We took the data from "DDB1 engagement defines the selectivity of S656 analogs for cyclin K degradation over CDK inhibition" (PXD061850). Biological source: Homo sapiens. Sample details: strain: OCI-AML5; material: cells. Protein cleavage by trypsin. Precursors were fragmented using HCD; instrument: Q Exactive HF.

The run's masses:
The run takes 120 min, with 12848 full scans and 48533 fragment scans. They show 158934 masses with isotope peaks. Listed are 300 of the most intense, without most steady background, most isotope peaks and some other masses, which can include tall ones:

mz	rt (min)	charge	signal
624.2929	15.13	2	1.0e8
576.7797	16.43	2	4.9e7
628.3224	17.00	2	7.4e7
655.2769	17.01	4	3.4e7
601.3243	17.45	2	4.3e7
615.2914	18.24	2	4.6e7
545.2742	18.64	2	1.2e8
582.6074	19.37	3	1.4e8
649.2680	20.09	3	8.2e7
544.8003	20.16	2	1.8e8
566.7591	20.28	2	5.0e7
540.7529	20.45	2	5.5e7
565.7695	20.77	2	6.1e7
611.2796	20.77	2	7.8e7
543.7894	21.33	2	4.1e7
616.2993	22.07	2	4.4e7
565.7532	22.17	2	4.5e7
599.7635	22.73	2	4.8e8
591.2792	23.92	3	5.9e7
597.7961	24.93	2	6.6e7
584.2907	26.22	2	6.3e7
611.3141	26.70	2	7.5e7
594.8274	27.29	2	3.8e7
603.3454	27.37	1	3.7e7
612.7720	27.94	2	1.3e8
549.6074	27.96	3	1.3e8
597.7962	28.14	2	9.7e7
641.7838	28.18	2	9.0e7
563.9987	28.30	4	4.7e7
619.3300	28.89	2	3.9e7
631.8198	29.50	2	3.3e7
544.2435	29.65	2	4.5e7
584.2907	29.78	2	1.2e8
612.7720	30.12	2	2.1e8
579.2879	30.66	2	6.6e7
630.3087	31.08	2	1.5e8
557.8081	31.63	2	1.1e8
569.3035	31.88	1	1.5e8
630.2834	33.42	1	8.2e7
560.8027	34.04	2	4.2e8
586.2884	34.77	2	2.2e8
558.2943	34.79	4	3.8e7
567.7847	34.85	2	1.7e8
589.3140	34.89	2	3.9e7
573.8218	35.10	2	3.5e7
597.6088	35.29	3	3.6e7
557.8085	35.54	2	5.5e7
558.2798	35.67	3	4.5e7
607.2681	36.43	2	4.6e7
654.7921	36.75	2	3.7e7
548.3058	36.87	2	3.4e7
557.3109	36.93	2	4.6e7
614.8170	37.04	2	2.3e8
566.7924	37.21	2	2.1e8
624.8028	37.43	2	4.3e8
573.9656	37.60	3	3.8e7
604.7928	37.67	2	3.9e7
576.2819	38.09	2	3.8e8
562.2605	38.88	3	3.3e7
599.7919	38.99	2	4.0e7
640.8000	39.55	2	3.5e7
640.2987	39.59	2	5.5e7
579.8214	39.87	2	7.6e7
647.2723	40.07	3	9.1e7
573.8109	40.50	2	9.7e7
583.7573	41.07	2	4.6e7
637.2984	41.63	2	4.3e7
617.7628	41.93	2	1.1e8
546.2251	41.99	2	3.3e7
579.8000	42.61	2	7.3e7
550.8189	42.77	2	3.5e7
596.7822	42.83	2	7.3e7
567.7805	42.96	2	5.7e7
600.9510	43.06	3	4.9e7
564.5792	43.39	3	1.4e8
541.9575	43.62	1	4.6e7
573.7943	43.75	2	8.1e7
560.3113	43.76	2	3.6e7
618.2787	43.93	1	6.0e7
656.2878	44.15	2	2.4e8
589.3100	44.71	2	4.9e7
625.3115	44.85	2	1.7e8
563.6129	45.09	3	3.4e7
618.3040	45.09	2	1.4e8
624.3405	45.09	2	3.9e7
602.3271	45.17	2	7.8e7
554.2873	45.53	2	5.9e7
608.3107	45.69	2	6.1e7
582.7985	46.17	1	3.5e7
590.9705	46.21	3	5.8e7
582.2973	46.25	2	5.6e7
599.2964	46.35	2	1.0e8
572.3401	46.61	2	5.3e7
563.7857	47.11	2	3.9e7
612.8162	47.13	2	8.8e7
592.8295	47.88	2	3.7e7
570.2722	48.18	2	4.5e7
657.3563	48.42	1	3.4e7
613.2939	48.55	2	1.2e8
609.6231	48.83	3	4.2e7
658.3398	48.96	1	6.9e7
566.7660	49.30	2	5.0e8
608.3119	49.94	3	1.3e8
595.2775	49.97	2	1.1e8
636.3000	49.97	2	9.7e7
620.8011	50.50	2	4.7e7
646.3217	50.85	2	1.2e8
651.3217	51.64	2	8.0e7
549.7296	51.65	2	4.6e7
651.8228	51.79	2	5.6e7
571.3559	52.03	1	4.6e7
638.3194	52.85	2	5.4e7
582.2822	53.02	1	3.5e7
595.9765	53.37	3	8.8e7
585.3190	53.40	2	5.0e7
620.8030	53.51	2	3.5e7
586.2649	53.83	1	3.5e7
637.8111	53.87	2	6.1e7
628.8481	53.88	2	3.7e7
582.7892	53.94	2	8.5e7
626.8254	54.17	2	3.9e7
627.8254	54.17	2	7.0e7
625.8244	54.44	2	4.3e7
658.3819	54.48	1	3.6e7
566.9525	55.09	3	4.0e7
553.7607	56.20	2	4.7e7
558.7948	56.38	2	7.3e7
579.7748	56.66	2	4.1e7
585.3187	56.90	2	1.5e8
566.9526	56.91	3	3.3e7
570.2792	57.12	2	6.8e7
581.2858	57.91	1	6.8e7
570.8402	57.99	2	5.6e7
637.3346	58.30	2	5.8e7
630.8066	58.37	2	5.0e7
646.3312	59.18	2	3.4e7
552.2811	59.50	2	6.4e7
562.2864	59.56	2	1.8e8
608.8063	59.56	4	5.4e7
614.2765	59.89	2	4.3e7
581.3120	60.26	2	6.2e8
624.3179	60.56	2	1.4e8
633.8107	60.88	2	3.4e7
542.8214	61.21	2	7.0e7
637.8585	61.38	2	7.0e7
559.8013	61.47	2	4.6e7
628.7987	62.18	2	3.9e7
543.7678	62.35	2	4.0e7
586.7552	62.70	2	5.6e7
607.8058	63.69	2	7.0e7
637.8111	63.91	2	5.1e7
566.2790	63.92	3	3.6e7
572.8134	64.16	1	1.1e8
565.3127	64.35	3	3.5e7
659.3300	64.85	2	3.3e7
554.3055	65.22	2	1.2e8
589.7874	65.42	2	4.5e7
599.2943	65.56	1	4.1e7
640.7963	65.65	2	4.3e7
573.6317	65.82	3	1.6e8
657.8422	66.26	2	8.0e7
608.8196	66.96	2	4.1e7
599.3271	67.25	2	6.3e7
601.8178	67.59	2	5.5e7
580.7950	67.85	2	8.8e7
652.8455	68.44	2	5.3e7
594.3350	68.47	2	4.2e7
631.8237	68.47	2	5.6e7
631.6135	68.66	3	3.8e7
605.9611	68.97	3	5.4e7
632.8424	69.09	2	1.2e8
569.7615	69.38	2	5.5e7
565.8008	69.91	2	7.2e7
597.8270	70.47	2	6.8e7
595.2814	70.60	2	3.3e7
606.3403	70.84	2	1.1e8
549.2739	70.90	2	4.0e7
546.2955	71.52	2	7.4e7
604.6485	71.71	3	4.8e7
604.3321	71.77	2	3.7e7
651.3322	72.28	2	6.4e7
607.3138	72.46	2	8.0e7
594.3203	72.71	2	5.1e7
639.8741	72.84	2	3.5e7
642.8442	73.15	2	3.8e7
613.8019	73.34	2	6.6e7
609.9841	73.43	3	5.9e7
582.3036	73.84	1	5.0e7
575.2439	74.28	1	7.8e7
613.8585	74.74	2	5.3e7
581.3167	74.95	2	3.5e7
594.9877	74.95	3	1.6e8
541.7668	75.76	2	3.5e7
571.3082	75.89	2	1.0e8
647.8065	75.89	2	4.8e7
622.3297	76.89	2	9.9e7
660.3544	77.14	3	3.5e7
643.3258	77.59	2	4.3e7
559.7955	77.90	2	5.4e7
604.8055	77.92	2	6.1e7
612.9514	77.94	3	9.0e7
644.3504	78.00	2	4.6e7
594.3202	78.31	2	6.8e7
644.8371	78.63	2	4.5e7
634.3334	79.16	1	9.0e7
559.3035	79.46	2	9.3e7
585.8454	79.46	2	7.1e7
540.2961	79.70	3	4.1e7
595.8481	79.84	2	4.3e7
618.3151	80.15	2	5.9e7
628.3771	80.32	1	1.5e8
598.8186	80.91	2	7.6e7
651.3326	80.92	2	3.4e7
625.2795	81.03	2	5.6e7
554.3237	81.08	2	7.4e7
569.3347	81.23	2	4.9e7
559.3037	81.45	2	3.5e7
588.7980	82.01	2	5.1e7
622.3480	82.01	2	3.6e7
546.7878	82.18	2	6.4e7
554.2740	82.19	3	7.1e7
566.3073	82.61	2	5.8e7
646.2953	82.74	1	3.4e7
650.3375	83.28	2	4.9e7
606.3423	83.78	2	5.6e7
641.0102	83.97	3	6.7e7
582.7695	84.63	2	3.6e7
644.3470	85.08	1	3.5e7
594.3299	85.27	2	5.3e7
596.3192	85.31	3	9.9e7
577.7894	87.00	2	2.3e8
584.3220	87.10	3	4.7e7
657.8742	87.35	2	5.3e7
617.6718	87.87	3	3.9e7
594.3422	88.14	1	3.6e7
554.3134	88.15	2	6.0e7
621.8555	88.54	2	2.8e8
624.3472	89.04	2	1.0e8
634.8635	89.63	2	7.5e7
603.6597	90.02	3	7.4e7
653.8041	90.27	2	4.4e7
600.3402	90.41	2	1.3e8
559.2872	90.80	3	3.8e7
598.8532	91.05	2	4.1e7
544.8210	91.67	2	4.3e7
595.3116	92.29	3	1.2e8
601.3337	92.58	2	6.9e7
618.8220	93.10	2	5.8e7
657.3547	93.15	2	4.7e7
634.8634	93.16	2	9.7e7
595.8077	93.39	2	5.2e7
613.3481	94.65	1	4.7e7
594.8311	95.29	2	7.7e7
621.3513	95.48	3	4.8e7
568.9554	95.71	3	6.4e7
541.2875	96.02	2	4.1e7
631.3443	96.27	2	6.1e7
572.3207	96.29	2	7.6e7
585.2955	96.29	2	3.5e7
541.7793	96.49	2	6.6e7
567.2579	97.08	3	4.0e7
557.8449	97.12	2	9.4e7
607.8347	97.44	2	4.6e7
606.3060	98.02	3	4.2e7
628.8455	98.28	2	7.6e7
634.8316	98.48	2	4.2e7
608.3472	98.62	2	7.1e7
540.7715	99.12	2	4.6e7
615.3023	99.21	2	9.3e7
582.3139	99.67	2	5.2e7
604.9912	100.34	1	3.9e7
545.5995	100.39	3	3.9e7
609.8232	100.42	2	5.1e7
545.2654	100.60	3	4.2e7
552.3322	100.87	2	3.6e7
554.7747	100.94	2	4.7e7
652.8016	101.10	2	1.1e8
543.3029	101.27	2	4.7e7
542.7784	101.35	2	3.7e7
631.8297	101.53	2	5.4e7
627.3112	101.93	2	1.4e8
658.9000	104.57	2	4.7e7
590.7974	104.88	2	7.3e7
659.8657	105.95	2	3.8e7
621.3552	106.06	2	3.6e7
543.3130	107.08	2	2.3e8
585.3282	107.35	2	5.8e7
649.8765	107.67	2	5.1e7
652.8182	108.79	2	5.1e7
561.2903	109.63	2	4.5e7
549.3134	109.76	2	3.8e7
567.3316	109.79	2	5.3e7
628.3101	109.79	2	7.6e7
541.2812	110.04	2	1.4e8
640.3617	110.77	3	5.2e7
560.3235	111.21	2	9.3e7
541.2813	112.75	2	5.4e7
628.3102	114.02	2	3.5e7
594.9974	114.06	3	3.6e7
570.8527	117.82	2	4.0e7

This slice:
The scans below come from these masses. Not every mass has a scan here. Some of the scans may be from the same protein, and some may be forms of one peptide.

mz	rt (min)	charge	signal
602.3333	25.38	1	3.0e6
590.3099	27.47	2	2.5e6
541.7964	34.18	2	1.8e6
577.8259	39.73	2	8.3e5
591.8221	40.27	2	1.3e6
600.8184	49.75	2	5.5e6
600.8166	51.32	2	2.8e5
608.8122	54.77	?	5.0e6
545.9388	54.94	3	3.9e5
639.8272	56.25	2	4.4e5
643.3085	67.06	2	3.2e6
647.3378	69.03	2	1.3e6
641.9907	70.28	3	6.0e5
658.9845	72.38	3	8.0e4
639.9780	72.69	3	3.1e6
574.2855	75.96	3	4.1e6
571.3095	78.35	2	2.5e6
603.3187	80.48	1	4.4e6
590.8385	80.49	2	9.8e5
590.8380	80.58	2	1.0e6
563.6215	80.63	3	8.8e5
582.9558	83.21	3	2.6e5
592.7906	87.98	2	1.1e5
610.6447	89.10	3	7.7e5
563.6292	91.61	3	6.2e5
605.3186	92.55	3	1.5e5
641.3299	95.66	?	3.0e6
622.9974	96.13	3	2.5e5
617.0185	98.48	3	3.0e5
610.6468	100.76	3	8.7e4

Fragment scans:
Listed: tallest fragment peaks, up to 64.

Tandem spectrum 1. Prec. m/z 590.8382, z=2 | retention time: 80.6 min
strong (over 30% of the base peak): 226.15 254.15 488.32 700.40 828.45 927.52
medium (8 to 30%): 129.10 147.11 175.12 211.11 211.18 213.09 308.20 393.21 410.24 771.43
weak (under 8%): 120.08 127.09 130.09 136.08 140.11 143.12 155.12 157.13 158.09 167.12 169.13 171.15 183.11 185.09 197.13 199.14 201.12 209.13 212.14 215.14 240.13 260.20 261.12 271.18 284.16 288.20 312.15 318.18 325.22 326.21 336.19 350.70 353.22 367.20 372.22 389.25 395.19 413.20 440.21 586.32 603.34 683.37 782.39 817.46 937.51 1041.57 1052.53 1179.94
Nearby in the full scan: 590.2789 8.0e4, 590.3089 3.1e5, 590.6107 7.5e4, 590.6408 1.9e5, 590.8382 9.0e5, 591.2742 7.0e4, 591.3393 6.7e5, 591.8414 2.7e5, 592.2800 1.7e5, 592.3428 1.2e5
What each peak is: y1 +R = 175.12, y2 +L = 288.20, y3 +T = 389.25, y4 +V = 488.32, y5 +D = 603.34, y6 +P = 700.40, y6(2+) = 350.70, y7 +A = 771.43, y8 +G = 828.45, y9 +V = 927.52, y10 +N = 1041.57, b1 +[Delta:H(2)C(2)]-L = 140.11, b2 +N = 254.15, b3 +V = 353.22, b4 +G = 410.24, y1-17 = 158.09, y2-17 = 271.18, y3-17 = 372.22, y5-17 = 586.32, y6-17 = 683.37, b3-17 = 336.19, b4-17 = 393.21, a2 = 226.15, a3 = 325.22, internal VT-18 = 183.11, internal PD-28 = 185.09, internal TL-18 = 197.13, internal VT = 201.12, internal PD = 213.09, internal TL = 215.14, internal PDV = 312.15, internal PDVT = 413.20
Peptide matches:
* [Delta:H(2)C(2)]-LNVGAPDVTLR [85%]
Protein: Neuroblast differentiation-associated protein AHNAK (AHNAK, Q09666)

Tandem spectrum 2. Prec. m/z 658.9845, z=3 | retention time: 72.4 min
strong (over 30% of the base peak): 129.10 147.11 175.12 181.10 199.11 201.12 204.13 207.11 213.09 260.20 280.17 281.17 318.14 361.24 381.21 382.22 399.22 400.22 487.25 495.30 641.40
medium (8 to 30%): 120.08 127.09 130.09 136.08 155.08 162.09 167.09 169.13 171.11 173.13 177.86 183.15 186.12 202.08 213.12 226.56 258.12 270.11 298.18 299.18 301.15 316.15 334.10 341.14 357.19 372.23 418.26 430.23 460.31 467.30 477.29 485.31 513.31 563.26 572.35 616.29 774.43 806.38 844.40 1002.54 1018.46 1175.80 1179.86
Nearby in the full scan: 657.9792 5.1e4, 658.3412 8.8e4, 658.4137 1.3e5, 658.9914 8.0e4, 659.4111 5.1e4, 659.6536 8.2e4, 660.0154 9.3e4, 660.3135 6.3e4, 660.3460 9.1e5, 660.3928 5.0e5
What each peak is: y1 +K = 147.11, y2 +G = 204.13, y3(2+) +E = 167.09, y4 +P = 430.23, y5 +G = 487.25, y6 +E = 616.29, y8 +DI = 844.40, b2 +GP = 155.08, b5 +H[Carbamidomethyl]VD = 563.26, b8 +VSG = 806.38, b10 +PD = 1018.46, y1-18 = 129.10, y1-17 = 130.09, y2-18 = 186.12, y3-17 = 316.15, a2 = 127.09
Peptide matches:
* GPH[Carbamidomethyl]VDVSGPDIDIEGPEGK [60%]
* [Carbamidomethyl]-GPHVDVSGPDIDIEGPEGK [10%]
Localization is not certain.
Protein: Neuroblast differentiation-associated protein AHNAK (AHNAK, Q09666), if the peptide is right

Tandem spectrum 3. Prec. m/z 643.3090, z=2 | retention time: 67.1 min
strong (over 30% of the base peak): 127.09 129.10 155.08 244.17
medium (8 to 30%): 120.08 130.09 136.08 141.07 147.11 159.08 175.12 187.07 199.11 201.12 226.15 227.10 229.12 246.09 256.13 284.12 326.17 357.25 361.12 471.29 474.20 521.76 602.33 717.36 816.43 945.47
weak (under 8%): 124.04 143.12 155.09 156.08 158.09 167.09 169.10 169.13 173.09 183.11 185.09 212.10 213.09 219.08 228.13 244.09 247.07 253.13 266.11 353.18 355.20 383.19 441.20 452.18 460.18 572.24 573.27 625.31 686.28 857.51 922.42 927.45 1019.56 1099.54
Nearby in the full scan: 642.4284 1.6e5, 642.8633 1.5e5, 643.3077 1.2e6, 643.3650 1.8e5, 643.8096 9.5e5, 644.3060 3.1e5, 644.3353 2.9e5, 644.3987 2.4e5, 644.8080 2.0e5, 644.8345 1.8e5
What each peak is: y1 +K = 147.11, y2 +P = 244.17, y3 +L = 357.25, y4 +N = 471.29, y5 +M = 602.33, y6 +D = 717.36, y7 +V = 816.43, y8 +E = 945.47, y9(2+) +P = 521.76, y10 +G = 1099.54, b2 +GE = 187.07, b3 +G = 244.09, y1-18 = 129.10, y1-17 = 130.09, y2-18 = 226.15, y8-18 = 927.45, b5-18 = 452.18, a2 = 159.08, internal EGP-18 = 266.11, internal EGP = 284.12, internal PEV = 326.17, internal DMN = 361.12, internal GPEV = 383.19, internal PEVD = 441.20, internal VDMN = 460.18, internal DMNL = 474.20, internal PEVDM = 572.24, internal PEVDMN = 686.28
Peptide matches:
* GEGPEVDMNLPK [99%]
Protein: Neuroblast differentiation-associated protein AHNAK (AHNAK, Q09666)

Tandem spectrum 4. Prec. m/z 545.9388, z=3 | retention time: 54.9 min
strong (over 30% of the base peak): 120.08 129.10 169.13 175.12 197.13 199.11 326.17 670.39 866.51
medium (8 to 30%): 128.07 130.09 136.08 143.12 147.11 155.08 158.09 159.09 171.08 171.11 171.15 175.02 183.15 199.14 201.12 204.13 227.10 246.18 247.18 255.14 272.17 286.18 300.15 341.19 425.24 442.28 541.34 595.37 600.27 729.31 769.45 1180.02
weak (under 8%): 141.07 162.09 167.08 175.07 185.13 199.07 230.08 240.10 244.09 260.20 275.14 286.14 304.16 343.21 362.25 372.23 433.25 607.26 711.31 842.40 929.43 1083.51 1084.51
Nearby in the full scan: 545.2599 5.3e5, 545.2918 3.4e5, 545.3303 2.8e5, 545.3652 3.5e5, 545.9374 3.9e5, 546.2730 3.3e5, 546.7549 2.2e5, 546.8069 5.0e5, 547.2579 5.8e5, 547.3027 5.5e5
What each peak is: y1 +K = 147.11, y2 +G = 204.13, y3 +H = 341.19, y6 +SGD = 600.27, y7 +E = 729.31, y8 +L = 842.40, y9 +S = 929.43, y11 +GP = 1083.51, b2 +[Delta:H(2)C(2)]-AV = 197.13, b3 +E = 326.17, b4 +V = 425.24, y1-18 = 129.10, y1-17 = 130.09, y7-18 = 711.31, a2 = 169.13, y11 M+1 = 1084.51
Peptide matches:
* [Delta:H(2)C(2)]-AVEVQGPSLESGDHGK [85%]
Protein: Neuroblast differentiation-associated protein AHNAK (AHNAK, Q09666)

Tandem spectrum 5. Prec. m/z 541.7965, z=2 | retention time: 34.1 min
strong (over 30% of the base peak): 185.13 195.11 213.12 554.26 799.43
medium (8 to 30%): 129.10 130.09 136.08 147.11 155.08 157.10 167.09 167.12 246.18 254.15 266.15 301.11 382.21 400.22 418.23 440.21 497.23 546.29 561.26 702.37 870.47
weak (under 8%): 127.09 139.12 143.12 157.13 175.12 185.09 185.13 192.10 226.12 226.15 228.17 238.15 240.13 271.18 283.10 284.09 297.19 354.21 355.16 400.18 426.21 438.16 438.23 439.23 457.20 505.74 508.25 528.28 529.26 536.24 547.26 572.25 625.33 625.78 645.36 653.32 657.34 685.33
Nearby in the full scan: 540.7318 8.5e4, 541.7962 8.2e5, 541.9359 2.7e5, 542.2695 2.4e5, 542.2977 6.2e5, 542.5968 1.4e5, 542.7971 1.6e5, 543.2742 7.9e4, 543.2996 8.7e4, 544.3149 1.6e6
What each peak is: y1 +K = 147.11, y2 +V = 246.18, y4 +GD = 418.23, y5 +Q = 546.29, y6 +V = 645.36, y7 +G = 702.37, y8 +P = 799.43, y8(2+) = 400.22, y9 +A = 870.47, b2 +[Delta:H(2)C(2)]-VS = 213.12, b5 +APG = 438.23, y1-18 = 129.10, y1-17 = 130.09, y2-18 = 228.17, y5-18 = 528.28, y5-17 = 529.26, b2-18 = 195.11, b3-18 = 266.15, a2 = 185.13, internal PG-28 = 127.09, internal PG = 155.08, internal GV = 157.10, internal APG = 226.12, internal PGV = 254.15, internal QGD = 301.11, internal PGVQ = 382.21, internal VQGD = 400.18, internal PGVQG = 439.23, internal PGVQGD = 554.26
Peptide matches:
* [Delta:H(2)C(2)]-VSAPGVQGDVK [90%]
Protein: Neuroblast differentiation-associated protein AHNAK (AHNAK, Q09666)

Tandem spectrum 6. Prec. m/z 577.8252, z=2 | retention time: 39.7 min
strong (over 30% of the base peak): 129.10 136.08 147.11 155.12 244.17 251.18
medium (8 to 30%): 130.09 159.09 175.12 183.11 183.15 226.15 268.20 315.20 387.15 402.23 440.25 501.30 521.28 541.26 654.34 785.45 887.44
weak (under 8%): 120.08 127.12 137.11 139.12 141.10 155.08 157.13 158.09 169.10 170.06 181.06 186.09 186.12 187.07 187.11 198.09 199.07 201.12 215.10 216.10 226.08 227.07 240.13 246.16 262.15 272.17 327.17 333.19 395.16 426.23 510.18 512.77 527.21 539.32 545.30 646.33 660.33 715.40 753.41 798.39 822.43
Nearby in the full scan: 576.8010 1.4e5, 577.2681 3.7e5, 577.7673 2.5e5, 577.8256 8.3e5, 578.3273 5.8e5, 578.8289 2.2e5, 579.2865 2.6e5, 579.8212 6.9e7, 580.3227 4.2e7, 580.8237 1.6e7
What each peak is: y1 +K = 147.11, y2 +P = 244.17, y3 +A = 315.20, y4 +S = 402.23, y5 +V = 501.30, y7 +VD = 715.40, y9 +GD = 887.44, b2 +[Delta:H(2)C(2)]-IK = 268.20, b4 +GD = 440.25, b5 +V = 539.32, b6 +D = 654.34, b7 +V = 753.41, y1-18 = 129.10, y1-17 = 130.09, y2-18 = 226.15, b2-17 = 251.18, b8-18 = 822.43, internal AP-28 = 141.10, internal AP = 169.10, internal KG = 186.12, internal VS = 187.11, internal DV = 215.10, internal GDVD = 387.15
Peptide matches:
* [Delta:H(2)C(2)]-IKGDVDVSAPK [90%]
Protein: Neuroblast differentiation-associated protein AHNAK (AHNAK, Q09666)

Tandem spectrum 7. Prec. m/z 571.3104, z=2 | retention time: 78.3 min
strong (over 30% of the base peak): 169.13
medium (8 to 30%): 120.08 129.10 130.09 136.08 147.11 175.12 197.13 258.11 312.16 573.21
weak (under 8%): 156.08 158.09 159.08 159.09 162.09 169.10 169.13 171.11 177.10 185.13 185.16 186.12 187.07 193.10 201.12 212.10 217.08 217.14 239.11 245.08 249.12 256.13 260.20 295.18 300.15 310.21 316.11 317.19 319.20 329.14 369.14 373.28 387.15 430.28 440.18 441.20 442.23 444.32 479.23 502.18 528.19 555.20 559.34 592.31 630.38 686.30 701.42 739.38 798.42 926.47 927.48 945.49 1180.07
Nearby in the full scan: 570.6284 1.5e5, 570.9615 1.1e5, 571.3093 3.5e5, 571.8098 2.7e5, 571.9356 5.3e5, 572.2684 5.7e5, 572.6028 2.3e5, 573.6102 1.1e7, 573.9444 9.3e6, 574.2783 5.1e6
What each peak is: y1 +K = 147.11, y2 +L = 260.20, y3 +L = 373.28, y4 +A = 444.32, y5 +D = 559.34, y6 +A = 630.38, y7 +A = 701.42, y9 +DE = 945.49, b2 +[Delta:H(2)C(2)]-AV = 197.13, b3 +D = 312.16, b4 +E = 441.20, y1-18 = 129.10, y1-17 = 130.09, y9-18 = 927.48, a2 = 169.13, internal AD-28 = 159.08, internal AL = 185.13, internal AD = 187.07, internal DE-28 = 217.08, internal DE = 245.08, internal AAD = 258.11, internal DAL = 300.15, internal DEA = 316.11, internal AADA = 329.14, internal DEAA = 387.15
Peptide matches:
* [Delta:H(2)C(2)]-AVDEAADALLK [85%]
Protein: MICOS complex subunit MIC60 (IMMT, Q16891)

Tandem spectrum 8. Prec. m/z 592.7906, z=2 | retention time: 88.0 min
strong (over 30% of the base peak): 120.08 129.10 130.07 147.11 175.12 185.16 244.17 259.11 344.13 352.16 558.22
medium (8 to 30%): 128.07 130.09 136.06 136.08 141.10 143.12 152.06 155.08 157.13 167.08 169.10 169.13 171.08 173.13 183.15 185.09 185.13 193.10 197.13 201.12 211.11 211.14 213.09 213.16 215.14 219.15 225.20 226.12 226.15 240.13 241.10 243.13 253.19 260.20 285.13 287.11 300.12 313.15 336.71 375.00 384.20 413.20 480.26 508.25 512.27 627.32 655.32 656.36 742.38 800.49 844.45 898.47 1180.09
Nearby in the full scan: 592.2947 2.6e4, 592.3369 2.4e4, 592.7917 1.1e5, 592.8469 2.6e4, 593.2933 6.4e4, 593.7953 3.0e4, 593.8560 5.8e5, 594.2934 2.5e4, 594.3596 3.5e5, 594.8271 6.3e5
What each peak is: y1 +K = 147.11, y2 +P = 244.17, y6 = 742.38, y8 +GV = 898.47, b2 +[Delta:H(2)C(2)]-EM = 287.11, b3 +G = 344.13, b5 +VD = 558.22, y1-18 = 129.10, y1-17 = 130.09, y2-18 = 226.15, a1 = 128.07, a2 = 259.11, internal DVH = 352.16, internal VHF = 384.20, imm F = 120.08
Peptide matches:
* [Delta:H(2)C(2)]-EMGVDVHFPK [90%]
Protein: Neuroblast differentiation-associated protein AHNAK (AHNAK, Q09666)

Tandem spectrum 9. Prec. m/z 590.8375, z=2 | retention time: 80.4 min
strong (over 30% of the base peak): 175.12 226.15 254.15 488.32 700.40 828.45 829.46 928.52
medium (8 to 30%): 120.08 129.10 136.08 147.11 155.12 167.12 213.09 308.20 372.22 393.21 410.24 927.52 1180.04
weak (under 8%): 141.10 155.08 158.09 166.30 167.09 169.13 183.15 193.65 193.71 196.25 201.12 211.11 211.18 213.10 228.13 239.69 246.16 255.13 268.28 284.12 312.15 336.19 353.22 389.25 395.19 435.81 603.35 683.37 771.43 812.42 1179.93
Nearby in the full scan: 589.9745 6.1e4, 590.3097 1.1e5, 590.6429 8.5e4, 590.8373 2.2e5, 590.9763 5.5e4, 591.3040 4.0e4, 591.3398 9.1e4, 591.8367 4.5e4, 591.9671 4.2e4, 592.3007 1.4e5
The same precursor as scan 1 and at about the same time. Shared peaks include scan 1's y1, y3, y4, y5, y6, y7, y8 and y9.
What each peak is: y1 +R = 175.12, y3 +TL = 389.25, y4 +V = 488.32, y5 +D = 603.35, y6 +P = 700.40, y7 +A = 771.43, y8 +G = 828.45, y9 +V = 927.52, b2 +[Delta:H(2)C(2)]-LN = 254.15, b3 +V = 353.22, b4 +G = 410.24, y1-17 = 158.09, y3-17 = 372.22, y6-17 = 683.37, b3-17 = 336.19, b4-17 = 393.21, a2 = 226.15, internal VT = 201.12, internal PD = 213.09, internal VGA = 228.13, internal APD = 284.12, internal PDV = 312.15
Peptide matches:
* [Delta:H(2)C(2)]-LNVGAPDVTLR [85%]
Protein: Neuroblast differentiation-associated protein AHNAK (AHNAK, Q09666)

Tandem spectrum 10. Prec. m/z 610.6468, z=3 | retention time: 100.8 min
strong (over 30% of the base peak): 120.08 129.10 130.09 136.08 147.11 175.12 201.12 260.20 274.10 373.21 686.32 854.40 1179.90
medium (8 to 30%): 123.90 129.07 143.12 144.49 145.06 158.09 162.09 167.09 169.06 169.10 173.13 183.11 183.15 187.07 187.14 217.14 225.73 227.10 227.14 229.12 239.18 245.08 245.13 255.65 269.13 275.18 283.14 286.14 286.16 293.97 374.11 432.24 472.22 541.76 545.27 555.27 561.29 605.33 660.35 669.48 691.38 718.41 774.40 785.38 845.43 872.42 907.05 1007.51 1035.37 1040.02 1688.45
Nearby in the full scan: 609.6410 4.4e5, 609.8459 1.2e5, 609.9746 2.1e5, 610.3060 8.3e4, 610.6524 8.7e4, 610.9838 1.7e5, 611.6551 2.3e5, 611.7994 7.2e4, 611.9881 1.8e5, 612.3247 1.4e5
What each peak is: y1 +K = 147.11, y2 +L = 260.20, y4 +GD = 432.24, y5 +E = 561.29, y6 +V = 660.35, y7 +N = 774.40, y8 +A = 845.43, b2 +[Delta:H(2)C(2)]-MK = 286.16, b4 +GE = 472.22, b6 +VD = 686.32, b7 +V = 785.38, b8 +S = 872.42, y1-18 = 129.10, y1-17 = 130.09, b2-17 = 269.13, b8-18 = 854.40, internal GEV = 286.14
Peptide matches:
* [Delta:H(2)C(2)]-MKGEVDVSLANVEGDLK [85%]
Protein: Neuroblast differentiation-associated protein AHNAK (AHNAK, Q09666)

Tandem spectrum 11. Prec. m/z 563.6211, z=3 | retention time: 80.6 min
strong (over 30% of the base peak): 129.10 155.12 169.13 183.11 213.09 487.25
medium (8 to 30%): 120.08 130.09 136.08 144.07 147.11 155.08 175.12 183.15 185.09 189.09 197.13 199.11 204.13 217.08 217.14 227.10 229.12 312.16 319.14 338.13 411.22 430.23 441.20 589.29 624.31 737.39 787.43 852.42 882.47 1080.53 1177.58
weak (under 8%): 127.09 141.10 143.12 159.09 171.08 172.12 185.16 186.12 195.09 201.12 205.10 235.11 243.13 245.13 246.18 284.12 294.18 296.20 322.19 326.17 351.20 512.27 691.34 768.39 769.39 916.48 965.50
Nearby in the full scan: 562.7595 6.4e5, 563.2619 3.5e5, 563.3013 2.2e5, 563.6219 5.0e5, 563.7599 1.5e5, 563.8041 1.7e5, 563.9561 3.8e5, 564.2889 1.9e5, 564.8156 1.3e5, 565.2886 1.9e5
What each peak is: y1 +K = 147.11, y2 +G = 204.13, y4 +PE = 430.23, y5 +G = 487.25, y6 +H = 624.31, y7 +I = 737.39, y8 +D = 852.42, y9 +I = 965.50, y10 +D = 1080.53, y11 +P = 1177.58, y11(2+) = 589.29, b2 +[Delta:H(2)C(2)]-VG = 183.11, b3 +I = 296.20, b4 +D = 411.22, b5 +T = 512.27, y1-18 = 129.10, y1-17 = 130.09, y2-18 = 186.12, a2 = 155.12, internal GP-28 = 127.09, internal GP = 155.08, internal PD-28 = 185.09, internal DT-28 = 189.09, internal HG = 195.09, internal TP = 199.11, internal ID-28 = 201.12, internal PD = 213.09, internal DT = 217.08, internal PE = 227.10, internal ID = 229.12, internal GPE = 284.12, internal PDI = 326.17, internal PDID = 441.20, internal PDIDIH = 691.34
Peptide matches:
* [Delta:H(2)C(2)]-VGIDTPDIDIHGPEGK [90%]
Protein: Neuroblast differentiation-associated protein AHNAK (AHNAK, Q09666)

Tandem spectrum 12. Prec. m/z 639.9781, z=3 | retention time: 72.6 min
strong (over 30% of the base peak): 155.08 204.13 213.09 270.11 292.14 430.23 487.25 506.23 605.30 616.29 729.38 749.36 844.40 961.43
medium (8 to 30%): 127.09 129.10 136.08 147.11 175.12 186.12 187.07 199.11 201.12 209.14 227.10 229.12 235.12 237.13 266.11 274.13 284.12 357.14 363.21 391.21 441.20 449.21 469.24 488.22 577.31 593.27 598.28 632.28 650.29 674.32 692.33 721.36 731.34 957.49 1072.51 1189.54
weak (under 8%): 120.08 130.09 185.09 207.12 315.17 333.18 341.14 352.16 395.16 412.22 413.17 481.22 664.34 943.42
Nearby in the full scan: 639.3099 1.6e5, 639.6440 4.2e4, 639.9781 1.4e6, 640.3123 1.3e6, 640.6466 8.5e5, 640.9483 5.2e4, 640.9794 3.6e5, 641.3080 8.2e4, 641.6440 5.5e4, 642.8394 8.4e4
What each peak is: y1 +K = 147.11, y2 +G = 204.13, y3 +E = 333.18, y4 +P = 430.23, y5 +G = 487.25, y6 +E = 616.29, y7 +I = 729.38, y8 +D = 844.40, y9 +I = 957.49, y10 +D = 1072.51, b2 +GP = 155.08, b3 +H = 292.14, b4 +V = 391.21, b5 +D = 506.23, b6 +V = 605.30, b7 +S = 692.33, b8 +G = 749.36, b10 +PD = 961.43, b10(2+) = 481.22, b12 +ID = 1189.54, y1-18 = 129.10, y1-17 = 130.09, y2-18 = 186.12, y3-18 = 315.17, y4-18 = 412.22, y5-18 = 469.24, y6-18 = 598.28, b3-18 = 274.13, b5-18 = 488.22, b7-18 = 674.32, b8-18 = 731.34, b10-18 = 943.42, a2 = 127.09, a4 = 363.21, a6 = 577.31, a7 = 664.34, a8 = 721.36, internal PD-28 = 185.09, internal EG = 187.07, internal PE-28 = 199.11, internal DI-28 = 201.12, internal PH-28 = 207.12, internal HV-28 = 209.14, internal PD = 213.09, internal PE = 227.10, internal DI = 229.12, internal PH = 235.12, internal HV = 237.13, internal EGP-18 = 266.11, internal GPD = 270.11, internal EGP = 284.12, internal GPEG = 341.14, internal HVD = 352.16, internal SGPD = 357.14, internal EGPE = 413.17, internal PDID = 441.20, internal PHVD = 449.21
Peptide matches:
* GPHVDVSGPDIDIEGPEGK [99%]
Protein: Neuroblast differentiation-associated protein AHNAK (AHNAK, Q09666)

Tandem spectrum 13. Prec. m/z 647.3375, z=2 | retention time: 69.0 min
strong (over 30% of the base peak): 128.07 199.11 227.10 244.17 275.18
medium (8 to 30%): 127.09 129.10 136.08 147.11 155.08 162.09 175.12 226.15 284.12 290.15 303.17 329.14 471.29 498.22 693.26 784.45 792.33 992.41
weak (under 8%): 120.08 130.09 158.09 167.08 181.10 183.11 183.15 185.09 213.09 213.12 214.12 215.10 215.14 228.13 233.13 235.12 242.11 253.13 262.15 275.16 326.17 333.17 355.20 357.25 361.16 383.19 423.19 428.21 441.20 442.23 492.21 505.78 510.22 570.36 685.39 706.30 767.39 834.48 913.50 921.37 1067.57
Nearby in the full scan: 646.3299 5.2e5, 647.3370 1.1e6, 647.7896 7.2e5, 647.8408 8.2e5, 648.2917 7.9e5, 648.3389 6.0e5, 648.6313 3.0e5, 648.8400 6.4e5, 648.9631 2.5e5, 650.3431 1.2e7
What each peak is: y1 +K = 147.11, y2 +P = 244.17, y3 +L = 357.25, y4 +N = 471.29, y5 +V = 570.36, y6 +D = 685.39, y7 +V = 784.45, y8 +E = 913.50, y9(2+) +P = 505.78, y10 +G = 1067.57, b2 +[Delta:H(2)C(2)]-AE = 227.10, b3 +G = 284.12, b5 +PE = 510.22, y1-18 = 129.10, y1-17 = 130.09, y2-18 = 226.15, b5-18 = 492.21, b7-18 = 706.30, a2 = 199.11, internal GP-28 = 127.09, internal GP = 155.08, internal VN = 214.12, internal VD = 215.10, internal NL = 228.13, internal PEV = 326.17, internal DVN = 329.14, internal GPEV = 383.19, internal VDVN = 428.21, internal PEVD = 441.20, internal DVNL = 442.23
Peptide matches:
* [Delta:H(2)C(2)]-AEGPEVDVNLPK [80%]
Protein: Neuroblast differentiation-associated protein AHNAK (AHNAK, Q09666), if the peptide is right

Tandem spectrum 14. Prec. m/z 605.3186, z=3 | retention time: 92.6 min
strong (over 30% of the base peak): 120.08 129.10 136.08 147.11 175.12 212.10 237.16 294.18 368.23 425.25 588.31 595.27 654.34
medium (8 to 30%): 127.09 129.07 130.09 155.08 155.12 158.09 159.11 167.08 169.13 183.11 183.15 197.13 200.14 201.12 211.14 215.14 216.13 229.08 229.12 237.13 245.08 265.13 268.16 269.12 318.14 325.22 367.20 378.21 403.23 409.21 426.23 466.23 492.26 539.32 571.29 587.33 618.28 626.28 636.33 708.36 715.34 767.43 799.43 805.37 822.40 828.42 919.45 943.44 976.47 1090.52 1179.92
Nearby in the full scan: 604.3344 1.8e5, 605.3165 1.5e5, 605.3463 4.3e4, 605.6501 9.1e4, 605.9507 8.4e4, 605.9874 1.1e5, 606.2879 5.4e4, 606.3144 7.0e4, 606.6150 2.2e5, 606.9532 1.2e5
What each peak is: y1 +K = 147.11, y2 +F = 294.18, y3 +D = 409.21, y4 +G = 466.23, y5 +E = 595.27, y6 +L = 708.36, y7 +N = 822.40, y8 +P = 919.45, y9 +G = 976.47, b4 = 426.23, b5 +L = 539.32, b6 +D = 654.34, b7 +I = 767.43, y1-18 = 129.10, y1-17 = 130.09, y7-17 = 805.37, b2-17 = 237.16, b6-18 = 636.33, internal GPN = 269.12, internal PNLEGD = 626.28, imm F = 120.08
Peptide matches:
* [Delta:H(2)C(2)]-VKGDLDIAGPNLEGDFK [90%]
Protein: Neuroblast differentiation-associated protein AHNAK (AHNAK, Q09666)

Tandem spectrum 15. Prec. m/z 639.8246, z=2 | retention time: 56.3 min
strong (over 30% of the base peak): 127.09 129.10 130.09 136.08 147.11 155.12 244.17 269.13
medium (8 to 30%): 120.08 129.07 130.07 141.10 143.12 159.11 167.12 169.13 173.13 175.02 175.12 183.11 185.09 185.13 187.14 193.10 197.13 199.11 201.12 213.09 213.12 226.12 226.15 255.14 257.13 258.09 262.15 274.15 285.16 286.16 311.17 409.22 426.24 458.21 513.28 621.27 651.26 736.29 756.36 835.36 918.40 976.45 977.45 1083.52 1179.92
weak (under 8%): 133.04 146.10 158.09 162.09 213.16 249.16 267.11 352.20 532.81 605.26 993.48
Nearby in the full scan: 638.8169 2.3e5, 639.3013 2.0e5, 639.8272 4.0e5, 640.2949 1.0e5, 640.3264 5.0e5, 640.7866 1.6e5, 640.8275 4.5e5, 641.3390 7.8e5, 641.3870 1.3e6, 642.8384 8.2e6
What each peak is: y1 +K = 147.11, y2 +P = 244.17, y9 = 993.48, b2 +[Delta:H(2)C(2)]-MK = 286.16, b4 +GD = 458.21, b5 +Y = 621.27, b6 +D = 736.29, b7 +V = 835.36, y1-18 = 129.10, y1-17 = 130.09, y2-18 = 226.15, y9-17 = 976.45, b2-17 = 269.13, b8-18 = 918.40, a1 = 130.07, imm Y = 136.08
Peptide matches:
* [Delta:H(2)C(2)]-MKGDYDVTVPK [90%]
Protein: Neuroblast differentiation-associated protein AHNAK (AHNAK, Q09666)

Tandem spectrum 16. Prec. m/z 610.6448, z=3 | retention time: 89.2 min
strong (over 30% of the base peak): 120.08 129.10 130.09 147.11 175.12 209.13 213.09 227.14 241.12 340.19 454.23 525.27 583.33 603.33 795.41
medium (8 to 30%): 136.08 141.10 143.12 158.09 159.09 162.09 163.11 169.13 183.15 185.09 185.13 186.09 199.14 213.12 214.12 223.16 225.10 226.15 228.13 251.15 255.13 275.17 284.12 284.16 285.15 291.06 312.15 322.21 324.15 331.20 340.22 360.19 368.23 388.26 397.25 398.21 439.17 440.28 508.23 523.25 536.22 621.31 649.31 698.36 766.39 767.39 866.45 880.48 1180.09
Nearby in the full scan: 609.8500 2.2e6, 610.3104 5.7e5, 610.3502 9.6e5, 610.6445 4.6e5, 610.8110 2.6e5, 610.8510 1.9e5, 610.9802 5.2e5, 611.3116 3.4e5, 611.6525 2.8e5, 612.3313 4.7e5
What each peak is: y1 +K = 147.11, y3 +HL = 397.25, y4 +W = 583.33, y5 +D = 698.36, y6 +P = 795.41, y6(2+) = 398.21, y7 +A = 866.45, b2 +[Delta:H(2)C(2)]-VD = 241.12, b3 +V = 340.19, b4 +N = 454.23, b5 +A = 525.27, y1-18 = 129.10, y1-17 = 130.09, a2 = 213.12, internal APD = 284.12, internal VNA = 285.15, internal PDV = 312.15, internal DWH = 439.17, internal PDWH = 536.22, internal PDWHL = 649.31, imm W = 159.09
Peptide matches:
* [Delta:H(2)C(2)]-VDVNAPDVQAPDWHLK [90%]
Protein: Neuroblast differentiation-associated protein AHNAK (AHNAK, Q09666)

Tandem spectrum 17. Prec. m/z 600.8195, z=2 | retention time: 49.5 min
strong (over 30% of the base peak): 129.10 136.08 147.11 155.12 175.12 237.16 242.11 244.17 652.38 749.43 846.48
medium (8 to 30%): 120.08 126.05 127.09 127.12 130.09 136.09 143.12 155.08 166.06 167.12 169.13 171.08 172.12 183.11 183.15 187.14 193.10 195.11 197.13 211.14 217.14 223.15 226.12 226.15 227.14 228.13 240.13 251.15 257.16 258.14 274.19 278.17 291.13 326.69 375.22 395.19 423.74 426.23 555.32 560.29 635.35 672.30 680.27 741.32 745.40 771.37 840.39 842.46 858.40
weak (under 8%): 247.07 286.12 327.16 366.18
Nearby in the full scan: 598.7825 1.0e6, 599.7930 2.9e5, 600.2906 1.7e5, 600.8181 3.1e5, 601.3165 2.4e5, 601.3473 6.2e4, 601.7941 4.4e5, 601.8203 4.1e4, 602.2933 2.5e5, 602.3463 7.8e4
What each peak is: y1 +K = 147.11, y2 +P = 244.17, b4 = 426.23, b6 +MD = 672.30, b7 +V = 771.37, b8 +S = 858.40, y1-18 = 129.10, y1-17 = 130.09, y2-18 = 226.15, y2-17 = 227.14, b2-17 = 237.16, b8-18 = 840.39
Peptide matches:
* [Delta:H(2)C(2)]-VKGDMDVSVPK [80%]
Protein: Neuroblast differentiation-associated protein AHNAK (AHNAK, Q09666), if the peptide is right

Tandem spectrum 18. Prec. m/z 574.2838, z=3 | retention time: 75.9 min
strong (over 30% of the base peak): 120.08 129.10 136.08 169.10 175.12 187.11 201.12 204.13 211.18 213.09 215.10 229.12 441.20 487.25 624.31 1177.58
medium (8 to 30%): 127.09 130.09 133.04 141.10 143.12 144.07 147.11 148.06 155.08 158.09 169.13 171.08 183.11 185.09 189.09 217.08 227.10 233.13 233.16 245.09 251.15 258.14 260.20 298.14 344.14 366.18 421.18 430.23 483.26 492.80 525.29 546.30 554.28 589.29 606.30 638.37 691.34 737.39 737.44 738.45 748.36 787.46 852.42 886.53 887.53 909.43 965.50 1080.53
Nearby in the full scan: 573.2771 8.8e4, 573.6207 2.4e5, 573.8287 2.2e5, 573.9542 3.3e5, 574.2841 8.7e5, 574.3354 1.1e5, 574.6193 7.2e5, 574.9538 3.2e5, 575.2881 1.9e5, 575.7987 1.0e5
What each peak is: y1 +K = 147.11, y2 +G = 204.13, y4 +PE = 430.23, y5 +G = 487.25, y6 +H = 624.31, y7 +I = 737.39, y8 +D = 852.42, y9 +I = 965.50, y9(2+) = 483.26, y10 +D = 1080.53, y11 +P = 1177.58, y11(2+) = 589.29, b2 +VD = 215.10, y1-18 = 129.10, y1-17 = 130.09, y6-18 = 606.30, a2 = 187.11, internal DID = 344.14, internal DIH = 366.18, internal HGPE = 421.18, internal PDID = 441.20, internal PDIDI = 554.28, internal PDIDIH = 691.34
Peptide matches:
* VDIDTPDIDIHGPEGK [99%]
Protein: Neuroblast differentiation-associated protein AHNAK (AHNAK, Q09666)

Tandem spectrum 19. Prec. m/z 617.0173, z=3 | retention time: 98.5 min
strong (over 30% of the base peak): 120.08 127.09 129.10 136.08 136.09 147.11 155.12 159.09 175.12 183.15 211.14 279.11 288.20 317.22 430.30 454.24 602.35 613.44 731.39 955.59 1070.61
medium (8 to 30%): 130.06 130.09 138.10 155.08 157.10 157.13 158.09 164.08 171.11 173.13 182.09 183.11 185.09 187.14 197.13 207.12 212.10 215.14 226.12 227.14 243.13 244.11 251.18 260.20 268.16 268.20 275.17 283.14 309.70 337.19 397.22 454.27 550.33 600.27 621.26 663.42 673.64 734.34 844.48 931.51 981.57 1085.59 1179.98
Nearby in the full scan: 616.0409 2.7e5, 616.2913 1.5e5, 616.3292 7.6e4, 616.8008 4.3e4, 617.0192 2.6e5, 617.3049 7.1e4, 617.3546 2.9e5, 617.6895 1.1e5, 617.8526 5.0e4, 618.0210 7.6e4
What each peak is: y1 +K = 147.11, y2 +L = 260.20, y3 +G = 317.22, y4 +L = 430.30, y6 +GD = 602.35, y7 +E = 731.39, y8 +L = 844.48, y9 +S = 931.51, y11 +GP = 1085.59, b2 +[Delta:H(2)C(2)]-LK = 268.20, b5 +GPQ = 550.33, b6 +I = 663.42, y1-18 = 129.10, y1-17 = 130.09, b2-17 = 251.18
Peptide matches:
* [Delta:H(2)C(2)]-LKGPQITGPSLEGDLGLK [85%]
Protein: Neuroblast differentiation-associated protein AHNAK (AHNAK, Q09666)

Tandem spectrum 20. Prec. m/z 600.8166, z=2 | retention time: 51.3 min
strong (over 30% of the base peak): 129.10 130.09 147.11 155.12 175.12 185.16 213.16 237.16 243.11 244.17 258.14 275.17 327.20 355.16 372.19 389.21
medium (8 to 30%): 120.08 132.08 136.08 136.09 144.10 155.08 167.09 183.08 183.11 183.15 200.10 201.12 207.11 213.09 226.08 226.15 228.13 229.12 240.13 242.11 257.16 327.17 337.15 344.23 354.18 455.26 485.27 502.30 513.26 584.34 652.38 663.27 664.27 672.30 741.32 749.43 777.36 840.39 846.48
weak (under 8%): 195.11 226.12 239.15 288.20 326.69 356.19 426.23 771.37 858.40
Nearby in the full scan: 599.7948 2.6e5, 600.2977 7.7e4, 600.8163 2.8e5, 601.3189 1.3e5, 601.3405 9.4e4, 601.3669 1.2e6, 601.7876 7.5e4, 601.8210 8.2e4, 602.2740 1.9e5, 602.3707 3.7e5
What each peak is: y1 +K = 147.11, y2 +P = 244.17, b4 = 426.23, b6 +MD = 672.30, b7 +V = 771.37, b8 +S = 858.40, y1-18 = 129.10, y1-17 = 130.09, y2-18 = 226.15, b2-17 = 237.16, b8-18 = 840.39
Peptide matches:
* [Delta:H(2)C(2)]-VKGDMDVSVPK [85%]
Protein: Neuroblast differentiation-associated protein AHNAK (AHNAK, Q09666)

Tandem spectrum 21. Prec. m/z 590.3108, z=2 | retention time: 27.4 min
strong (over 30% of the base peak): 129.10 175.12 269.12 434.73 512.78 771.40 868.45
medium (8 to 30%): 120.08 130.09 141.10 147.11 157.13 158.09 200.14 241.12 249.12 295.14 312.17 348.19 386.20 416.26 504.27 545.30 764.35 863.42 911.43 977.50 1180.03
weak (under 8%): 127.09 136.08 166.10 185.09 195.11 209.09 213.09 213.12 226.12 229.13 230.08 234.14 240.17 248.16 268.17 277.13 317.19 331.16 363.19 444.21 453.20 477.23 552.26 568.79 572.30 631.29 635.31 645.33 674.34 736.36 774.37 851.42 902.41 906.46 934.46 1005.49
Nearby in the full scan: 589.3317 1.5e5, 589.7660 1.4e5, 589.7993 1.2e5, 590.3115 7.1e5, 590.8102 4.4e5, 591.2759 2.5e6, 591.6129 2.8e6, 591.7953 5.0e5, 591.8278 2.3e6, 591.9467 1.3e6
What each peak is: y1 +R = 175.12, y3 +AA = 317.19, y4 +V = 416.26, y5 +E = 545.30, y6 +E = 674.34, y7 +P = 771.40, y7(2+) = 386.20, y8 +P = 868.45, y8(2+) = 434.73, y9(2+) +R = 512.78, b2 +[Delta:H(2)C(2)]-ER = 312.17, b5 +PPE = 635.31, b6 +E = 764.35, b7 +V = 863.42, b8 +A = 934.46, b9 +A = 1005.49, y1-17 = 158.09, y2-17 = 229.13, y8-17 = 851.42, y9-17(2+) = 504.27, b2-17 = 295.14, a6 = 736.36, a8 = 906.46, a9 = 977.50, internal PP = 195.11, internal PPEE = 453.20, internal PPEEV = 552.26
Peptide matches:
* [Delta:H(2)C(2)]-ERPPEEVAAR [80%]
Protein: MICOS complex subunit MIC60 (IMMT, Q16891), if the peptide is right

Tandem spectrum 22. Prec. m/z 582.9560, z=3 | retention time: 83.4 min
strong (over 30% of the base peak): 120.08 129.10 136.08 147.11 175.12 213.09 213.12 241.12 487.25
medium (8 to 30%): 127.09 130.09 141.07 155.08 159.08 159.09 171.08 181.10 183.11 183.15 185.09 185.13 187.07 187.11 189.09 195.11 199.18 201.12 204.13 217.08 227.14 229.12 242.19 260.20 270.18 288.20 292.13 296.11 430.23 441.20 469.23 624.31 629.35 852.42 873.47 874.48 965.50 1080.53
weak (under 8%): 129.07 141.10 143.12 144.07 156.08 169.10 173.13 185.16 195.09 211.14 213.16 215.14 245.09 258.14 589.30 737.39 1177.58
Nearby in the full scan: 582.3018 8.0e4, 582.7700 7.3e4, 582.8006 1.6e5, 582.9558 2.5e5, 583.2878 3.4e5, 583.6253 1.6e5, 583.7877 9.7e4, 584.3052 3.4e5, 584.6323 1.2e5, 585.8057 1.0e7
Compared with scan 18, the neutral mass is about 26.02 Da heavier. Recurring here: that scan's y5, y6, y7, y8, y9, y10, y11 and y11(2+). Moved by the same mass: scan 18's b2 to 241.12.
What each peak is: y1 +K = 147.11, y2 +G = 204.13, y4 +PE = 430.23, y5 +G = 487.25, y6 +H = 624.31, y7 +I = 737.39, y8 +D = 852.42, y9 +I = 965.50, y10 +D = 1080.53, y11 +P = 1177.58, y11(2+) = 589.30, b2 +[Delta:H(2)C(2)]-VD = 241.12, b4 +ID = 469.23, y1-18 = 129.10, y1-17 = 130.09, y2-17 = 187.11, a2 = 213.12, internal PDID = 441.20
Peptide matches:
* [Delta:H(2)C(2)]-VDIDTPDIDIHGPEGK [85%]
Protein: Neuroblast differentiation-associated protein AHNAK (AHNAK, Q09666)

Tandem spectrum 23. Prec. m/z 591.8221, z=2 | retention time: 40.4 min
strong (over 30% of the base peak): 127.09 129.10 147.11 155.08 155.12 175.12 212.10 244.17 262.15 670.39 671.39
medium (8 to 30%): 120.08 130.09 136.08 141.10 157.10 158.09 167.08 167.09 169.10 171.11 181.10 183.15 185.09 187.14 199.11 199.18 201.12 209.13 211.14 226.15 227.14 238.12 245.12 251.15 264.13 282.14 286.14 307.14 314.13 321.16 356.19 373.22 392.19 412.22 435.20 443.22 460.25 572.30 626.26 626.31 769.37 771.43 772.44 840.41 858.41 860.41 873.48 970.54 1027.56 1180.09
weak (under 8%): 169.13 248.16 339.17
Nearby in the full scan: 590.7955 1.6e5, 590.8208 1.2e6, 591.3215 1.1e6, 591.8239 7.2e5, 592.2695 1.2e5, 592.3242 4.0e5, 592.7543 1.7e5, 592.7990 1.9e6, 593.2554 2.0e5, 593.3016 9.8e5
What each peak is: y1 +K = 147.11, y2 +P = 244.17, b2 +[Delta:H(2)C(2)]-AK = 226.15, b4 +GE = 412.22, b6 +VD = 626.31, b8 +VD = 840.41, y1-18 = 129.10, y1-17 = 130.09, y2-17 = 227.14, b2-17 = 209.13
Peptide matches:
* [Delta:H(2)C(2)]-AKGEVDVDVPK [85%]
Protein: Neuroblast differentiation-associated protein AHNAK (AHNAK, Q09666)

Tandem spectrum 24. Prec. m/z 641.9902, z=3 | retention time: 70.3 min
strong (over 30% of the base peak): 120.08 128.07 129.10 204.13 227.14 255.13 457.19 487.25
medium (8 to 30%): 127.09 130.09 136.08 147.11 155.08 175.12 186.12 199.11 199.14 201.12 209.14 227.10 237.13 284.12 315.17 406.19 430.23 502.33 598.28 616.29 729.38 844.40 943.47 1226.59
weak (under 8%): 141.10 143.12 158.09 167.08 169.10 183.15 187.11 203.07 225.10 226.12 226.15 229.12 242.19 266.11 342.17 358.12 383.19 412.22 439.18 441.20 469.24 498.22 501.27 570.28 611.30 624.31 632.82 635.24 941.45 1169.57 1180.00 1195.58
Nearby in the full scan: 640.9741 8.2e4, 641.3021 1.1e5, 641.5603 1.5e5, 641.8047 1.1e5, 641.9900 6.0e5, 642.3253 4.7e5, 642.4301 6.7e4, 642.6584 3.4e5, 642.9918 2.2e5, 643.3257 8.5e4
What each peak is: y1 +K = 147.11, y2 +G = 204.13, y4 +PE = 430.23, y5 +G = 487.25, y6 +E = 616.29, y7 +I = 729.38, y8 +D = 844.40, y9 +V = 943.47, y11 +PE = 1169.57, y12 +G = 1226.59, b2 +[Delta:H(2)C(2)]-VE = 255.13, b3 +S = 342.17, b4 +D = 457.19, b5 +L = 570.28, b11 = 1195.58, y1-18 = 129.10, y1-17 = 130.09, y2-18 = 186.12, y2-17 = 187.11, y3-18 = 315.17, y4-18 = 412.22, y5-18 = 469.24, y6-18 = 598.28, b4-18 = 439.18, a2 = 227.14, internal GP-28 = 127.09, internal GP = 155.08, internal PE-28 = 199.11, internal DL-28 = 201.12, internal SD = 203.07, internal PE = 227.10, internal DL = 229.12, internal LK = 242.19, internal GPE-18 = 266.11, internal GPE = 284.12, internal GPEV = 383.19, internal PEVD = 441.20
Peptide matches:
* [Delta:H(2)C(2)]-VESDLKGPEVDIEGPEGK [90%]
Protein: Neuroblast differentiation-associated protein AHNAK (AHNAK, Q09666)

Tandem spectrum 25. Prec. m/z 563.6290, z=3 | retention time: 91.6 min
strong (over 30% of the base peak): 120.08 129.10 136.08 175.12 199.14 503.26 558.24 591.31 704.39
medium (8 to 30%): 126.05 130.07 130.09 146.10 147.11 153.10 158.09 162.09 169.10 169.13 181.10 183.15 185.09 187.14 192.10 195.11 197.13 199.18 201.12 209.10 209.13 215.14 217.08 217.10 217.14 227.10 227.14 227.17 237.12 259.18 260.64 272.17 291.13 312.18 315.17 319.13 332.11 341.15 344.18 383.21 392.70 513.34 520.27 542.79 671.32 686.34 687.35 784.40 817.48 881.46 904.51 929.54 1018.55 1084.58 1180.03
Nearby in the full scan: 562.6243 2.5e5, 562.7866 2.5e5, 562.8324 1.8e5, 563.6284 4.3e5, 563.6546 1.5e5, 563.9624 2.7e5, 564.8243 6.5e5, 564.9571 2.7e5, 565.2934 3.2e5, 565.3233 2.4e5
What each peak is: y1 +R = 175.12, y2 +H = 312.18, y3 +A = 383.21, y4 +H = 520.27, y4(2+) = 260.64, y5 +A = 591.31, y6 +I = 704.39, y7 +L = 817.48, y8 +S = 904.51, y9 +N = 1018.55, b2 +[Delta:H(2)C(2)]-LS = 227.14, b5 +TDD = 558.24, b6 +L = 671.32, y1-17 = 158.09, b2-18 = 209.13, a2 = 199.14, internal LNS = 315.17, internal TDD = 332.11
Peptide matches:
* [Delta:H(2)C(2)]-LSTDDLNSLIAHAHR [90%]
Protein: MICOS complex subunit MIC60 (IMMT, Q16891)

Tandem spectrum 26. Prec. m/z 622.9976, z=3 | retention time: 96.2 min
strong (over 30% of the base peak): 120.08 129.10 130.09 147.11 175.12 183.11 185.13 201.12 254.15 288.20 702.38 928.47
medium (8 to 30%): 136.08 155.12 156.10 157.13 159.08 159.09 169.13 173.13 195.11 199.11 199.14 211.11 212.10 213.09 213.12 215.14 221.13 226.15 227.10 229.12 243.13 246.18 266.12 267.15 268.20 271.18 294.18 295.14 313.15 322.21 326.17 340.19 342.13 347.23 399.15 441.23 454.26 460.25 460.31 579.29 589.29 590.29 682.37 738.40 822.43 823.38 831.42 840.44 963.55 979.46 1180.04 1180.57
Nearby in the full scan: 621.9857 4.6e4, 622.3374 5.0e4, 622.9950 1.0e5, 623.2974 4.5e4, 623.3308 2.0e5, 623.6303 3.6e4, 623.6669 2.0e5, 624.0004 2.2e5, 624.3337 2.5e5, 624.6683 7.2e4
What each peak is: y1 +R = 175.12, y2 +L = 288.20, y4 +GD = 460.25, y5 +E = 589.29, y6 +L = 702.38, y7 +E = 831.42, y8 +P = 928.47, b2 +[Delta:H(2)C(2)]-LK = 268.20, b4 +GE = 454.26, b6 +ID = 682.37, b8 +AS = 840.44, y2-17 = 271.18, b8-18 = 822.43, internal VPE = 326.17, internal PEL = 340.19
Peptide matches:
* [Delta:H(2)C(2)]-LKGEIDASVPELEGDLR [85%]
Protein: Neuroblast differentiation-associated protein AHNAK (AHNAK, Q09666)

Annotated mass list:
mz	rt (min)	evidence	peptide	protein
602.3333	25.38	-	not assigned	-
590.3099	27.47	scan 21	[Delta:H(2)C(2)]-ERPPEEVAAR (uncertain)	IMMT, if the peptide is right
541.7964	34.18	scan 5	[Delta:H(2)C(2)]-VSAPGVQGDVK	AHNAK
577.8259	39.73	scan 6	[Delta:H(2)C(2)]-IKGDVDVSAPK	AHNAK
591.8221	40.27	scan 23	[Delta:H(2)C(2)]-AKGEVDVDVPK	AHNAK
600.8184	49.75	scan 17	[Delta:H(2)C(2)]-VKGDMDVSVPK (uncertain)	AHNAK, if the peptide is right
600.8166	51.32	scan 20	[Delta:H(2)C(2)]-VKGDMDVSVPK	AHNAK
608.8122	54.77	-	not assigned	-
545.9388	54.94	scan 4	[Delta:H(2)C(2)]-AVEVQGPSLESGDHGK	AHNAK
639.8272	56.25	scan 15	[Delta:H(2)C(2)]-MKGDYDVTVPK	AHNAK
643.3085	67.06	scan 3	GEGPEVDMNLPK	AHNAK
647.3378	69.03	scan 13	[Delta:H(2)C(2)]-AEGPEVDVNLPK (uncertain)	AHNAK, if the peptide is right
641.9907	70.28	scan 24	[Delta:H(2)C(2)]-VESDLKGPEVDIEGPEGK	AHNAK
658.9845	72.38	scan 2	GPH[Carbamidomethyl]VDVSGPDIDIEGPEGK (uncertain)	AHNAK, if the peptide is right
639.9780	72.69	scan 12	GPHVDVSGPDIDIEGPEGK	AHNAK
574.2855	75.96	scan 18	VDIDTPDIDIHGPEGK	AHNAK
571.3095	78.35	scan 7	[Delta:H(2)C(2)]-AVDEAADALLK	IMMT
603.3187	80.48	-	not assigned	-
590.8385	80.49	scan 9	[Delta:H(2)C(2)]-LNVGAPDVTLR	AHNAK
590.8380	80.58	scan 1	[Delta:H(2)C(2)]-LNVGAPDVTLR	AHNAK
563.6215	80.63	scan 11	[Delta:H(2)C(2)]-VGIDTPDIDIHGPEGK	AHNAK
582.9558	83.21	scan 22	[Delta:H(2)C(2)]-VDIDTPDIDIHGPEGK	AHNAK
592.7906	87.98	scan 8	[Delta:H(2)C(2)]-EMGVDVHFPK	AHNAK
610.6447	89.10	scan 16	[Delta:H(2)C(2)]-VDVNAPDVQAPDWHLK	AHNAK
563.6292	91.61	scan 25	[Delta:H(2)C(2)]-LSTDDLNSLIAHAHR	IMMT
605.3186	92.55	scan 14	[Delta:H(2)C(2)]-VKGDLDIAGPNLEGDFK	AHNAK
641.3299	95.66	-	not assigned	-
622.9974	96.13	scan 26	[Delta:H(2)C(2)]-LKGEIDASVPELEGDLR	AHNAK
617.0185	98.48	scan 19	[Delta:H(2)C(2)]-LKGPQITGPSLEGDLGLK	AHNAK
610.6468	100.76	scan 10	[Delta:H(2)C(2)]-MKGEVDVSLANVEGDLK	AHNAK

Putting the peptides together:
- Scans 1, 3, 4, 5, 6, 8, 9, 10, 11, 12, 14, 15, 16, 18, 19, 20, 22, 23, 24 and 26: 18 peptides of Neuroblast differentiation-associated protein AHNAK (AHNAK, Q09666). These scans cover residues 288-303, 370-387, 520-530, 1465-1475, 1525-1536, 1667-1677, 1795-1811, 2326-2336, 2400-2410, 2417-2435, 2494-2509, 3233-3249, 3429-3445, 4096-4111, 4484-4501, 4560-4575, 5356-5366 and 5677-5686 of its 5890 residues. Scans 2, 13 and 17 may belong here too.
- Scans 7 and 25: 2 peptides of MICOS complex subunit MIC60 (IMMT, Q16891). These scans cover residues 287-297 and 396-410 of its 758 residues. Scan 21 may belong here too.